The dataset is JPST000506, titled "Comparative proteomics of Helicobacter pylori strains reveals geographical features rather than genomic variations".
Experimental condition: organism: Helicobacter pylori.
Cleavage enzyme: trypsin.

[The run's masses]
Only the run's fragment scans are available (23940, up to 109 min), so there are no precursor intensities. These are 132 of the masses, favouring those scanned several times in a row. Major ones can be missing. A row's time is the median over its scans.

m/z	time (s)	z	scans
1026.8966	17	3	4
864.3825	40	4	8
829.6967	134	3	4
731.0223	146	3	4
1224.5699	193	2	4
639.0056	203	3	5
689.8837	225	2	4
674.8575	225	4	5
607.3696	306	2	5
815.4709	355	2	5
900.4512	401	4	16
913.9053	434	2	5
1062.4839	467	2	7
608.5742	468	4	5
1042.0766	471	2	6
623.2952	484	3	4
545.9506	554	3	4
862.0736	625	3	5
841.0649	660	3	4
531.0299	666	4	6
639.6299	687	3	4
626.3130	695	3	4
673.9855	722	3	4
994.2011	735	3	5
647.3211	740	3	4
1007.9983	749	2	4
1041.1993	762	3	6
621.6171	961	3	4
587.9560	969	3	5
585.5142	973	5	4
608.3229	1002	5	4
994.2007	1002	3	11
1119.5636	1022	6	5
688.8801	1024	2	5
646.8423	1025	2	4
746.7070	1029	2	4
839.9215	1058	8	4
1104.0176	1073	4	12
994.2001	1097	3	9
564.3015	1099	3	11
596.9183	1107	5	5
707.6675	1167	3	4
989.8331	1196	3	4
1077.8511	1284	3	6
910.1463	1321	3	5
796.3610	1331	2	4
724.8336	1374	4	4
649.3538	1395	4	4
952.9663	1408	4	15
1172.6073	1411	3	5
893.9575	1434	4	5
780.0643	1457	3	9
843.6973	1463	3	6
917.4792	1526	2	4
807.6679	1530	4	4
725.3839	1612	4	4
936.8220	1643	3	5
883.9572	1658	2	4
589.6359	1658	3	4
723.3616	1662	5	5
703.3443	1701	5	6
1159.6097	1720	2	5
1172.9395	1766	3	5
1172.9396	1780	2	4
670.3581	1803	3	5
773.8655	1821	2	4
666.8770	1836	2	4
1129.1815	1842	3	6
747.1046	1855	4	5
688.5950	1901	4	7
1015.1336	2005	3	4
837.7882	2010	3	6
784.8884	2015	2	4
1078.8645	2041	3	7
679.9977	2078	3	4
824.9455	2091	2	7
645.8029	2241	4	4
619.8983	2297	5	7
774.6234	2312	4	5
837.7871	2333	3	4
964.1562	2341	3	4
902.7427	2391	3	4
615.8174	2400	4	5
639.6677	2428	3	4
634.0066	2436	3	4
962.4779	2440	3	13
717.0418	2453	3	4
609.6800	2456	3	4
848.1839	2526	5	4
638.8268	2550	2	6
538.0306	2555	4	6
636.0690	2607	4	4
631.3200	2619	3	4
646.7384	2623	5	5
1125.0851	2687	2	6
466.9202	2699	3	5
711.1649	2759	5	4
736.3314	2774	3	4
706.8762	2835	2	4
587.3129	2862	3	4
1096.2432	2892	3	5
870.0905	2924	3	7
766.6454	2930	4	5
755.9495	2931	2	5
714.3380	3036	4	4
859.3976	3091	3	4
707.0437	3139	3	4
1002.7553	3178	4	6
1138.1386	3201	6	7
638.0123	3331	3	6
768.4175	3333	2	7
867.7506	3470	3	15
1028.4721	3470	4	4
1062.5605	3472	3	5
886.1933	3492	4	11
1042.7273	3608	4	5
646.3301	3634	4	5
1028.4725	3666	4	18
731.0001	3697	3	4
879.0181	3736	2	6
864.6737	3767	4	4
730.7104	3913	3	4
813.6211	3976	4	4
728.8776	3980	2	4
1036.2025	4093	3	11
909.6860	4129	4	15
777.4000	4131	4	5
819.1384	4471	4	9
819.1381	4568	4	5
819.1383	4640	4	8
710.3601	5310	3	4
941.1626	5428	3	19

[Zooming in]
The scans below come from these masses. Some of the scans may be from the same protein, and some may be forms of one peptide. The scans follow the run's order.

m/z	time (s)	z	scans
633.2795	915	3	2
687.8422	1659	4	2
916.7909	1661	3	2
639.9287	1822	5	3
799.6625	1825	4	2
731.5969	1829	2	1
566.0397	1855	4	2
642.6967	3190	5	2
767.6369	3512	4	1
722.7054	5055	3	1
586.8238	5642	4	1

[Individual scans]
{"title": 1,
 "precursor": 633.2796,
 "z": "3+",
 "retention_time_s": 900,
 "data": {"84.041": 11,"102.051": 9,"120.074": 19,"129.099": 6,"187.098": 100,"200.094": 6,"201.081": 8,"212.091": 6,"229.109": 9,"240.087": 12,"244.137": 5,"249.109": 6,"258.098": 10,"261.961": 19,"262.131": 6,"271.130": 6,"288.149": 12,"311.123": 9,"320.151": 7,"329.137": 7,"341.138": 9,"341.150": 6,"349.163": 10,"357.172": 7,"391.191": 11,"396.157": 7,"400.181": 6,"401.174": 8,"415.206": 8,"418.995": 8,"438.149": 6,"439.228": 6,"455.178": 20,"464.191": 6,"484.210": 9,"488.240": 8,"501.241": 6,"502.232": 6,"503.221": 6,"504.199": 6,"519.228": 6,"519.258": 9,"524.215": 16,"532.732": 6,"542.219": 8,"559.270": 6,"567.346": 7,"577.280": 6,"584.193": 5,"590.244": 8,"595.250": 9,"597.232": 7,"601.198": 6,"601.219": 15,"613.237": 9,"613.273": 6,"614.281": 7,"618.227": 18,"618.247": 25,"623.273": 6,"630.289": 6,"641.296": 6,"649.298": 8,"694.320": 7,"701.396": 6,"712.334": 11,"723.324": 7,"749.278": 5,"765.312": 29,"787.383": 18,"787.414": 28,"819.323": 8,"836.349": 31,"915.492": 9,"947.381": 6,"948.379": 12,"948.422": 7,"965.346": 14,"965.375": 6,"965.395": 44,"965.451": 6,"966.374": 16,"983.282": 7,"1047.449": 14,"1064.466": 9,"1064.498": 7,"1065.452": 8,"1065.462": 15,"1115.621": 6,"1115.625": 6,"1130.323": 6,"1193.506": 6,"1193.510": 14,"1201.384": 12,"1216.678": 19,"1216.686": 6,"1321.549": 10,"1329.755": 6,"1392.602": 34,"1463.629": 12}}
Fragment matches: 965.395: b8 | 1392.602: b12 | 836.349: b7 | 765.312: b6 | 618.247: b5 | 455.178: b4 | 601.219: b5-NH3 | 1047.449: b9-NH3 | 1193.510: b10 | 288.149: y3 | 948.379: b8-NH3 | 1463.629: b13 | 1321.549: b11 | 1064.466: b9 | 819.323: b7-NH3 | 488.240: y5-H2O | 357.172: internal VEQ | 400.181: internal EQAA | 947.381: b8-H2O | 341.150: b3
Hits:
1. NPENYFAEVEQAAFTPA	0.99
Source protein: Catalase (F7218_07010, A0A7K1P2A7)

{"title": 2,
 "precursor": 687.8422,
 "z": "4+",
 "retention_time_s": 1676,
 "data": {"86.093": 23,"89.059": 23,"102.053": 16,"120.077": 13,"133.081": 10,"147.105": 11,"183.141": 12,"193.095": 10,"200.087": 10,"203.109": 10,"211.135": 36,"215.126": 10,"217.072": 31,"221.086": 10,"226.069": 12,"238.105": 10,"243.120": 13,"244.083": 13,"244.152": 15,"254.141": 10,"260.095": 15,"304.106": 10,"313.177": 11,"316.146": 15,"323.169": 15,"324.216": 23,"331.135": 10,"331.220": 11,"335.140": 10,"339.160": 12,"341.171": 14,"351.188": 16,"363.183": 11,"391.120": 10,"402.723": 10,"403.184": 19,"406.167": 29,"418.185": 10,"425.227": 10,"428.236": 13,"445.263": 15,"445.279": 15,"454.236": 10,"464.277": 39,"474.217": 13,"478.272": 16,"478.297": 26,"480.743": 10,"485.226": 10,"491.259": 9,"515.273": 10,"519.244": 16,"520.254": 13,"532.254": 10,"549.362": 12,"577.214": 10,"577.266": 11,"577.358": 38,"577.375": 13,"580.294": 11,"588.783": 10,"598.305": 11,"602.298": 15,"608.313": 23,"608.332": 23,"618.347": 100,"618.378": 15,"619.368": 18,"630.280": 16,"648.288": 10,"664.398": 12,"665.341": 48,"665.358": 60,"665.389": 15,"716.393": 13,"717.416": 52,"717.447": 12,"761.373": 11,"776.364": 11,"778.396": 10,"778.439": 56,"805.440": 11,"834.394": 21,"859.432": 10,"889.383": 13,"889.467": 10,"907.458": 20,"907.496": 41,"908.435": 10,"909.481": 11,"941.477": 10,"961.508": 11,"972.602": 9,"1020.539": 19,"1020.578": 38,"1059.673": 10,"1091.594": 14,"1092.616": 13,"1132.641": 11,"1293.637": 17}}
Fragment matches: 665.358: y6 | 778.439: y7 | 907.496: y8 | 1020.578: y9 | 608.332: y5 | 86.093: L/I immonium | 445.279: y4 | 1091.594: y10 | 716.393: y13-H2O++ | 909.481: b9 | 805.440: b8-NH3 | 889.467: y8-H2O
Hits:
1. NMPLIPGVSSSSEVMQALELGYNALK	0.90
Source protein: 2-dehydro-3-deoxy-phosphogluconate aldolase (B0X64_02050, A0A2A6YNB6)

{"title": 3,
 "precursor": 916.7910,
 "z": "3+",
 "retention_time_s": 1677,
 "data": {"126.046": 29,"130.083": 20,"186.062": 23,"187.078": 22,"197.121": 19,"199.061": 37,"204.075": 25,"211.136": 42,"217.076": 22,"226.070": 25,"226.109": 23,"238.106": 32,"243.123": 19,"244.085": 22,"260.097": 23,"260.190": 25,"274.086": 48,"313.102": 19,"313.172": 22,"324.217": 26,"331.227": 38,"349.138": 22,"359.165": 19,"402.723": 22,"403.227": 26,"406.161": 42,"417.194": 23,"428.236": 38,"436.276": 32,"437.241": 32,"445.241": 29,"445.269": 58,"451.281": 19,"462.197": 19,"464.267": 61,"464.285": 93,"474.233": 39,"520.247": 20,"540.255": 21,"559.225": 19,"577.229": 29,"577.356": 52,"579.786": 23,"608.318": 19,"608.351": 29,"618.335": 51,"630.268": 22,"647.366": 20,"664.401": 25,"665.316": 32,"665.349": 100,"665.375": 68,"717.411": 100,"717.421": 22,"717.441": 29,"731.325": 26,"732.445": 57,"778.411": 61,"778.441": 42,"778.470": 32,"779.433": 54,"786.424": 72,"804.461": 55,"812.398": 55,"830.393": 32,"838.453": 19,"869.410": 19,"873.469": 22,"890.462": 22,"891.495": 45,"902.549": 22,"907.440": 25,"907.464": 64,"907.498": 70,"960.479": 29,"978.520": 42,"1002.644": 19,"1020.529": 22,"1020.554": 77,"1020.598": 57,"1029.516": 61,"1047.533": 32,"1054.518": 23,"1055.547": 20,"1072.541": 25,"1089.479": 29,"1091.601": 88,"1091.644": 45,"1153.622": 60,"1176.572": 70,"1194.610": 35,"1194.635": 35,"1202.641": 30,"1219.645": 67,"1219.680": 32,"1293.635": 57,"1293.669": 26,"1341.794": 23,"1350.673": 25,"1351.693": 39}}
Same neutral mass as scan 2, in a different charge state and at about the same time. The peaks in common include that scan's y4, y6, y7, y8 and y10.
Fragment matches: 665.349: y6 | 1091.601: y10 | 1020.554: y9 | 907.498: y8 | 445.269: y4 | 778.441: y7 | 978.520: b10-H2O | 331.227: y3 | 1194.635: y23-H2O++ | 1219.680: y11 | 1202.641: y11-NH3 | 608.351: y5 | 445.241: y8-H2O++ | 1350.673: y12 | 890.462: y8-NH3 | 130.083: y1-NH3
Hits:
1. NMPLIPGVSSSSEVMQALELGYNALK	0.90
Source protein: 2-dehydro-3-deoxy-phosphogluconate aldolase (B0X64_02050, A0A2A6YNB6)

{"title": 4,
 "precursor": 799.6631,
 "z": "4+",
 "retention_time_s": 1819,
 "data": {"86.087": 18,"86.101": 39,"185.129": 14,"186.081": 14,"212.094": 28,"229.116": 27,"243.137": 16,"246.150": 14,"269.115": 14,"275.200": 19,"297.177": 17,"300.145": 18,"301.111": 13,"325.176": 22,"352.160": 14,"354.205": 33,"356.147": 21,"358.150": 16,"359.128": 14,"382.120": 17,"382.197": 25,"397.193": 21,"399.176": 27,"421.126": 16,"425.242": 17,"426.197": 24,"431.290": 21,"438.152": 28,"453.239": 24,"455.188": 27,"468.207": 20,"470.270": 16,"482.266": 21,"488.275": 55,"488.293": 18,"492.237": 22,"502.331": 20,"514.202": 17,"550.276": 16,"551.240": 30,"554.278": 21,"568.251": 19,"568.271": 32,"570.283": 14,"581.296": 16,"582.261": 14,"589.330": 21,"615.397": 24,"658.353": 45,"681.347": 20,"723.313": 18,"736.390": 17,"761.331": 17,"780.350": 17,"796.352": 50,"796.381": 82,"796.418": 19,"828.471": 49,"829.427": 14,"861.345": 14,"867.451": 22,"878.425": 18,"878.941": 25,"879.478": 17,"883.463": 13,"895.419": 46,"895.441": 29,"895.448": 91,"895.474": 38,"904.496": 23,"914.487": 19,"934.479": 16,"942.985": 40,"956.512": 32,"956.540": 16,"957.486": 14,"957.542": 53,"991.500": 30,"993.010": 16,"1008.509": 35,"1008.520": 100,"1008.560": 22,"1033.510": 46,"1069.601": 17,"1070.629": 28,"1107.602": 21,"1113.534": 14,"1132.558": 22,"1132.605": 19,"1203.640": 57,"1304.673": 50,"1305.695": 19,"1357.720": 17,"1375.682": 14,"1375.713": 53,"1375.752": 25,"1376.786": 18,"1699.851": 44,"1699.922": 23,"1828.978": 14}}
Fragment matches: 1203.640: y11 | 1375.713: y13 | 1304.673: y12 | 942.985: y20++ | 1699.922: y17 | 904.496: y8 | 431.290: y4 | 502.331: y5 | 914.487: y19++ | 1132.605: y10 | 736.390: y14-NH3++ | 1357.720: y13-H2O | 934.479: y20-NH3++
Hits:
1. (ac)-MDQEILDVLIVGAGPGGIATAVEC(cam)EIAGVKK	0.90
Source protein: NAD(P)/FAD-dependent oxidoreductase (RGC53_06330, A0AAW8XE08)

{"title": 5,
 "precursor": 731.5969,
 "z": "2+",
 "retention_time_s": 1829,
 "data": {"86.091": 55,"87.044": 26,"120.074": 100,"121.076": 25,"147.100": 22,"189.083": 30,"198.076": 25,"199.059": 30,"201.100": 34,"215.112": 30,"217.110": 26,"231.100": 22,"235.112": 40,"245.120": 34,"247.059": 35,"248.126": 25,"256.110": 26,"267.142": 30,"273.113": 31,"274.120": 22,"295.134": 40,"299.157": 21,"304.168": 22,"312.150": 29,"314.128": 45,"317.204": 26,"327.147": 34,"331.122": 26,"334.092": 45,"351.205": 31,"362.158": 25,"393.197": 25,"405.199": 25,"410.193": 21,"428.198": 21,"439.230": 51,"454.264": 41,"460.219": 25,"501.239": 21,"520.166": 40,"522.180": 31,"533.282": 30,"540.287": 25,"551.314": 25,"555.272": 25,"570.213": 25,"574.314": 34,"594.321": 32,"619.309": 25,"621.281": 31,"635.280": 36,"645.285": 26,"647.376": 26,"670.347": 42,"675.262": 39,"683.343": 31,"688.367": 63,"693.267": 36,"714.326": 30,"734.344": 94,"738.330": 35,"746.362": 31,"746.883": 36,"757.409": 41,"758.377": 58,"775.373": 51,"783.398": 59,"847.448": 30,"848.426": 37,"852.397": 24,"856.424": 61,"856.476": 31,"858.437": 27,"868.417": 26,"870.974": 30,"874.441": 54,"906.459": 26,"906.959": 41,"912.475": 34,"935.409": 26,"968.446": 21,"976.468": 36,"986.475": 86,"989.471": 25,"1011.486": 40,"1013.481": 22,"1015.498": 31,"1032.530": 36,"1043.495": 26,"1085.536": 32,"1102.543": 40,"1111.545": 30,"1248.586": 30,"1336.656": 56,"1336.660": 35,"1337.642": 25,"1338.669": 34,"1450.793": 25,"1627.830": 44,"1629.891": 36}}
Fragment matches: none made
Hits: no reliable match
Part of the spectrum fits: DTGGSQFFLC(cam)FVDLPHLDGEHTVFGK (4+, m/z 731.59): 331.122: b4 | 351.205: y3 | 874.441: y8 | 989.471: y9 | 1336.660: y12

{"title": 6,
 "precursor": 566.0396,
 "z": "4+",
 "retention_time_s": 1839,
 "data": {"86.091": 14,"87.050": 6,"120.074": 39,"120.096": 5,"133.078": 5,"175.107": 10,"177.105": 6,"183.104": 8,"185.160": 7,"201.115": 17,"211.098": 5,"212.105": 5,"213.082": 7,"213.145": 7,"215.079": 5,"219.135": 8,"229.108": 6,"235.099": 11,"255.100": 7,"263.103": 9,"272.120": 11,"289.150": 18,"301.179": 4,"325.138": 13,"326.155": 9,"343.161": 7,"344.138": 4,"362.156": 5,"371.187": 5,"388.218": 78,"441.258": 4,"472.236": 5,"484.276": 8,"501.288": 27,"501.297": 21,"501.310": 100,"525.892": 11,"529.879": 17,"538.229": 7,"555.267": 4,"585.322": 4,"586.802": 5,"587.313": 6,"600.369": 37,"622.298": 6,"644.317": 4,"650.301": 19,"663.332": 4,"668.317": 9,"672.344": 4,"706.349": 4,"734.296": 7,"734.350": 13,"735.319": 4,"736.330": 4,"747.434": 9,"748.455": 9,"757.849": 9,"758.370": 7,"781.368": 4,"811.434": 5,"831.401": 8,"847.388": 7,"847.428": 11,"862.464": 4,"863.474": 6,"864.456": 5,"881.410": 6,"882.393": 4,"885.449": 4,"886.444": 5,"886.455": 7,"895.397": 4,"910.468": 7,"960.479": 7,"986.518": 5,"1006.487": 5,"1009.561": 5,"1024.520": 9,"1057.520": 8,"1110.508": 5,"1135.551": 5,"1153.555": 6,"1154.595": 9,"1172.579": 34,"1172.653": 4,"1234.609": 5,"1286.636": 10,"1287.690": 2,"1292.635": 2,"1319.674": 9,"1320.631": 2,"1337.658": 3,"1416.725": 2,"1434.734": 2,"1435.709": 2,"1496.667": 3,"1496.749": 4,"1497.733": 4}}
Fragment matches: 501.310: y4 | 600.369: y5 | 650.301: b6-H2O | 668.317: b6 | 1024.520: b9 | 747.434: y6 | 831.401: b14++ | 484.276: y4-NH3 | 343.161: b3 | 1153.555: b10 | 1009.561: y8 | 1135.551: b10-H2O | 1234.609: b11-H2O | 1497.733: b13-NH3 | 1496.749: b13-H2O | 862.464: y7
Hits:
1. EVNPDIIKDEVFDFVIVNR	0.90
Source protein: CagD (cagD, P94837)

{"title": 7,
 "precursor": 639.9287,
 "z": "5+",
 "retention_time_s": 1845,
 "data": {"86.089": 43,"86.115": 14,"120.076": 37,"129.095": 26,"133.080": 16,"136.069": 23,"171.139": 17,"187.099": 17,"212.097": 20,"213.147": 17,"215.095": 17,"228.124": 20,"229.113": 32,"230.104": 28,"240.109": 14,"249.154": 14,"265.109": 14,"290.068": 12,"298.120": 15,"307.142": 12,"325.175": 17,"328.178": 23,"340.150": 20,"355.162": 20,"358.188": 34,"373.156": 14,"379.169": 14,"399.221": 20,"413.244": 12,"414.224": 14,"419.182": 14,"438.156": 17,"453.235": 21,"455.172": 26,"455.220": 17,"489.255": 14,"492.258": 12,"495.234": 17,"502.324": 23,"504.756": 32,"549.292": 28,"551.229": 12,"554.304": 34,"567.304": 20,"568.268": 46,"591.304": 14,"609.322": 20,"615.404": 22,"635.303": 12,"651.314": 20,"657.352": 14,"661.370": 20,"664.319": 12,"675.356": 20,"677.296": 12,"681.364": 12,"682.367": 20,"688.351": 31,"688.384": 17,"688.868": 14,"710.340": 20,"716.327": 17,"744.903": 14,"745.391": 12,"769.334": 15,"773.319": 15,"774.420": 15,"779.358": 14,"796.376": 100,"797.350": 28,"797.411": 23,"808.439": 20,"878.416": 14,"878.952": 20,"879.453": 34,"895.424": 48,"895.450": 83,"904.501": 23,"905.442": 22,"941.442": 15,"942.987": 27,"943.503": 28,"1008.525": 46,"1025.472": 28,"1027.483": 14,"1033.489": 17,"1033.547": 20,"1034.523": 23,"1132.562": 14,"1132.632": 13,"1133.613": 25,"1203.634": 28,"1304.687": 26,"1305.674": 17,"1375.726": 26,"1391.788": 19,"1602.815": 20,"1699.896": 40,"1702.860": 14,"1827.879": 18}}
The same neutral mass as scan 4, in a different charge state and at about the same time. Recurring here: scan 4's y8, y11, y12, y13, y17 and y20++.
Fragment matches: 1699.896: y17 | 879.453: y18++ M+1 | 1203.634: y11 | 942.987: y20++ | 1304.687: y12 | 1375.726: y13 | 904.501: y8 | 878.952: y18++ | 567.304: y17+++ | 1033.547: y9 | 744.903: y14++
Hits:
1. (ac)-MDQEILDVLIVGAGPGGIATAVEC(cam)EIAGVKK	0.90
Source protein: NAD(P)/FAD-dependent oxidoreductase (RGC53_06330, A0AAW8XE08)

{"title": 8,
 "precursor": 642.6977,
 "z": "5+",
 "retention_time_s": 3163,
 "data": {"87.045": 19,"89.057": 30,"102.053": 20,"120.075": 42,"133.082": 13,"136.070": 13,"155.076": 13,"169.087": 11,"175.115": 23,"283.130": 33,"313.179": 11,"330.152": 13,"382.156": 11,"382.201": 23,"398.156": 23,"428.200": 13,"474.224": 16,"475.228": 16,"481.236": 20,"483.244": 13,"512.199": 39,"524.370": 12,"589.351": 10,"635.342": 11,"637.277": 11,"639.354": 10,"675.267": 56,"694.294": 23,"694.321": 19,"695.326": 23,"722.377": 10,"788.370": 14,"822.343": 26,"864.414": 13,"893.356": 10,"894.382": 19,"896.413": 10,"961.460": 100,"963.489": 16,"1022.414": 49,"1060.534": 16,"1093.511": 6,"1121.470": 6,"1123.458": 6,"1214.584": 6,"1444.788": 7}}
Fragment matches: 961.460: y9 | 675.267: b5 | 1022.414: b8 | 512.199: b4 | 822.343: b6 | 175.115: y1 | 398.156: b3 | 481.236: y9++ | 102.053: E immonium | 694.321: y6 | 474.224: y4 | 1060.534: y10 | 864.414: y8 | 637.277: y5 | 893.356: b7 | 1121.470: b9
Hits:
1. (cam)-NPENYFAEVEQAAFTPANVVPGIGYSPDR	0.40
Source protein: Catalase (F7218_07010, A0A7K1P2A7), if the peptide is right

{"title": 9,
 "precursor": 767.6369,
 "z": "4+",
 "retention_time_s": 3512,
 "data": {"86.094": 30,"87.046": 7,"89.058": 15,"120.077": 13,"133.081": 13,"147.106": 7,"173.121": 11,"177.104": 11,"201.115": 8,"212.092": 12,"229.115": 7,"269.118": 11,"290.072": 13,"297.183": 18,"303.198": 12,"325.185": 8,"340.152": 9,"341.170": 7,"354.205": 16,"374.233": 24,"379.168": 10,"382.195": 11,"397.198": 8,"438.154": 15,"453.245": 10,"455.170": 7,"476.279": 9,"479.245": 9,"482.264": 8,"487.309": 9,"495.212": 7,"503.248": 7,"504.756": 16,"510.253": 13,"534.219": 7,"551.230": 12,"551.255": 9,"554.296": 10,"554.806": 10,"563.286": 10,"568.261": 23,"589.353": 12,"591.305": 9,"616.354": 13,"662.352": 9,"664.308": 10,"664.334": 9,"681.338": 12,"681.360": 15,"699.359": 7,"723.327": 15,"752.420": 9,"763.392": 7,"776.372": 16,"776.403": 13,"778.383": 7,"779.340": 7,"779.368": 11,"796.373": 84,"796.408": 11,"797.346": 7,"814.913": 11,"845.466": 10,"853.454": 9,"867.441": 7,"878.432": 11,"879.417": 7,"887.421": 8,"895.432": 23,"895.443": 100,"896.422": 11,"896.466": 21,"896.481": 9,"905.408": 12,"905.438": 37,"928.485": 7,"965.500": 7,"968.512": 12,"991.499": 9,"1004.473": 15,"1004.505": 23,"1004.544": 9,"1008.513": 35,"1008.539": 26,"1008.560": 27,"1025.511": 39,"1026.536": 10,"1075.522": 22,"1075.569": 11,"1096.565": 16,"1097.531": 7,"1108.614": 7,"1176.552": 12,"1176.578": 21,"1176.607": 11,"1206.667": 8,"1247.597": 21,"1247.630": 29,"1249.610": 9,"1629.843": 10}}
Relative to scan 7, this peptide measures about 128.09 Da lighter. Moved by the same mass, divided by the ion's charge: that scan's y8 to 776.403 (y7 here), y9 to 905.438 (y8 here), y12 to 1176.607 (y11 here), y13 to 1247.630 (y12 here), y18++ to 814.913 (y17++ here).
Fragment matches: 905.438: y8 | 86.094: L/I immonium | 1247.630: y12 | 374.233: y4 | 1004.505: y9 | 776.403: y7 | 303.198: y3 | 1176.607: y11 | 814.913: y17++ | 887.421: y8-H2O | 763.392: p-NH3++++ | 928.485: y20++
Hits:
1. (ac)-MDQEILDVLIVGAGPGGIATAVEC(cam)EIAGVK	0.90
Source protein: NAD(P)/FAD-dependent oxidoreductase (RGC53_06330, A0AAW8XE08)

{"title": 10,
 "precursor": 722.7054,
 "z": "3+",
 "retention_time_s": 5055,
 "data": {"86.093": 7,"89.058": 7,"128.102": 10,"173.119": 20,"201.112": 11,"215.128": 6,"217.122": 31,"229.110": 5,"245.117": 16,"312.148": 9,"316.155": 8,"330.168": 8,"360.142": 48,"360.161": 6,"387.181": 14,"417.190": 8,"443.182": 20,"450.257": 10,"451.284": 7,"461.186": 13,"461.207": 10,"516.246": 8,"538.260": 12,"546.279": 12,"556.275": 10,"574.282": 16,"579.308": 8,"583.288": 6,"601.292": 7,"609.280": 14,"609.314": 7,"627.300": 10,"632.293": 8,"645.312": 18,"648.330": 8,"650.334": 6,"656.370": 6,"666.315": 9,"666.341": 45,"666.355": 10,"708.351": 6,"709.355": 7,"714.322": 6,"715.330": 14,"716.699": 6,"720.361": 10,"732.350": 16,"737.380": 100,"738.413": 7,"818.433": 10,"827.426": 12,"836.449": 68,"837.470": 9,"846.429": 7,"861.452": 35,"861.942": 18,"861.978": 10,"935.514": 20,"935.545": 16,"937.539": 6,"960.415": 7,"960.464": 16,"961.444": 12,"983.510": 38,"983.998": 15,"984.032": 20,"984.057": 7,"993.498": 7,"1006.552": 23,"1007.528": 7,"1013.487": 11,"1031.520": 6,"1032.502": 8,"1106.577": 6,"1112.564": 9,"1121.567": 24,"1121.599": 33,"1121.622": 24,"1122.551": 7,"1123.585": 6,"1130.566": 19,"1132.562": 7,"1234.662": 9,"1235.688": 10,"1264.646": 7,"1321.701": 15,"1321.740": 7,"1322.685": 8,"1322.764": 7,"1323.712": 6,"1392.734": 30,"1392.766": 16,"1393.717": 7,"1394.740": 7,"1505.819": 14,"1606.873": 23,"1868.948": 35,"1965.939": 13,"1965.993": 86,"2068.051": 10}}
Fragment matches: 737.380: y6 | 1965.993: y18 | 836.449: y7 | 983.510: y18++ | 1868.948: y17 | 861.452: y16++ | 1121.599: y10 | 1392.734: y13 | 1606.873: y15 | 1006.552: y9 | 574.282: internal PFDTL | 935.545: y8 | 1321.701: y12 | 1505.819: y14 | 827.426: b8-H2O | 720.361: y6-NH3 | 666.355: y5 | 818.433: y7-H2O | 1234.662: y11 | 648.330: y5-H2O | 609.314: y11-NH3++ | 86.093: L/I immonium | 716.699: p-H2O+++
Hits:
1. VTPFDTLASIDAVVASEFRK	0.99
Source protein: Lipoprotein (B0X41_01330, A0AB36KH28)

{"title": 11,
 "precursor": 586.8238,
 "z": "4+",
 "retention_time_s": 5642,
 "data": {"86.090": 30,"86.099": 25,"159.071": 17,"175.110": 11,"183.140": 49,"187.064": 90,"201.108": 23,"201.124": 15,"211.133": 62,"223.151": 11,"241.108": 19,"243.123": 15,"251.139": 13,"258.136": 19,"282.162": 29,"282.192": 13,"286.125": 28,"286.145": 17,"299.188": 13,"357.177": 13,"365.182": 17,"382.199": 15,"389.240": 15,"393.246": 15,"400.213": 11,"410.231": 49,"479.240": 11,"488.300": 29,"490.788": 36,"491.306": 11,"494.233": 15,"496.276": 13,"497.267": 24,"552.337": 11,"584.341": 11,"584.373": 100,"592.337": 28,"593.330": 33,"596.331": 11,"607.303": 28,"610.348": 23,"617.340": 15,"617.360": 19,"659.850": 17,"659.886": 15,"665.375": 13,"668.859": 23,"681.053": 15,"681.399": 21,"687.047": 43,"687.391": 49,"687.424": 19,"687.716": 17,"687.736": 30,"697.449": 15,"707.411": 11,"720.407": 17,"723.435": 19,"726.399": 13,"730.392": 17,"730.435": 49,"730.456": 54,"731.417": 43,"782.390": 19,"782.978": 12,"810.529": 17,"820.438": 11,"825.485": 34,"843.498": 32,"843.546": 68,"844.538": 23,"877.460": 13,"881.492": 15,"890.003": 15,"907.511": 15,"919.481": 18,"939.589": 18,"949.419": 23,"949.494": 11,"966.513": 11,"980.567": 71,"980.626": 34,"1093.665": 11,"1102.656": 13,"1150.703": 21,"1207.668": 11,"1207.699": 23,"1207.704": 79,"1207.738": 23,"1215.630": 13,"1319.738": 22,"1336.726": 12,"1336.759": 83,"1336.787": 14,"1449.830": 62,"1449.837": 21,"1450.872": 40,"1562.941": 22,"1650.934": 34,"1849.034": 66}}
Fragment matches: 1207.704: y11 | 843.546: y7 | 1849.034: y17 | 730.456: y6 | 825.485: y15++ | 1562.941: y14 | 1150.703: y10 | 1449.837: y13 | 782.390: b8 | 617.360: y5 | 286.145: b3 | 365.182: b4-H2O | 496.276: b5 | 877.460: b9-H2O | 1093.665: y9
Hits:
1. DAVPLAQSLVE(me)GGIHIIEVTLR	0.60
Source protein: a variant or close relative of 2-dehydro-3-deoxy-phosphogluconate aldolase (B0X64_02050, A0A2A6YNB6), if the peptide is right

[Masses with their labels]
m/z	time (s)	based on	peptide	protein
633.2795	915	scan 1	NPENYFAEVEQAAFTPA	Catalase (A0A7K1P2A7)
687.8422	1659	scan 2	NMPLIPGVSSSSEVMQALELGYNALK	2-dehydro-3-deoxy-phosphogluconate aldolase (A0A2A6YNB6)
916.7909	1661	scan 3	NMPLIPGVSSSSEVMQALELGYNALK	2-dehydro-3-deoxy-phosphogluconate aldolase (A0A2A6YNB6)
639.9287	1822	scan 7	(ac)-MDQEILDVLIVGAGPGGIATAVEC(cam)EIAGVKK	NAD(P)/FAD-dependent oxidoreductase (A0AAW8XE08)
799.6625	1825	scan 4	(ac)-MDQEILDVLIVGAGPGGIATAVEC(cam)EIAGVKK	NAD(P)/FAD-dependent oxidoreductase (A0AAW8XE08)
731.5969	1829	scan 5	unlabelled	-
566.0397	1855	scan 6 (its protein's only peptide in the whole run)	EVNPDIIKDEVFDFVIVNR	cagD (rests on one peptide)
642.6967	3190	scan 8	(cam)-NPENYFAEVEQAAFTPANVVPGIGYSPDR (only a guess)	Catalase (A0A7K1P2A7), if the peptide is right
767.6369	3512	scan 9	(ac)-MDQEILDVLIVGAGPGGIATAVEC(cam)EIAGVK	NAD(P)/FAD-dependent oxidoreductase (A0AAW8XE08)
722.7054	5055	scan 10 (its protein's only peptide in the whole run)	VTPFDTLASIDAVVASEFRK	Lipoprotein (A0AB36KH28) (rests on one peptide)
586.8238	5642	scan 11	DAVPLAQSLVE(me)GGIHIIEVTLR (uncertain)	a variant or close relative of 2-dehydro-3-deoxy-phosphogluconate aldolase (A0A2A6YNB6), if the peptide is right

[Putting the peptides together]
- Scans 4, 7 and 9: 2 peptides of NAD(P)/FAD-dependent oxidoreductase (RGC53_06330, A0AAW8XE08). These scans cover residues 1-31 of its 324 residues.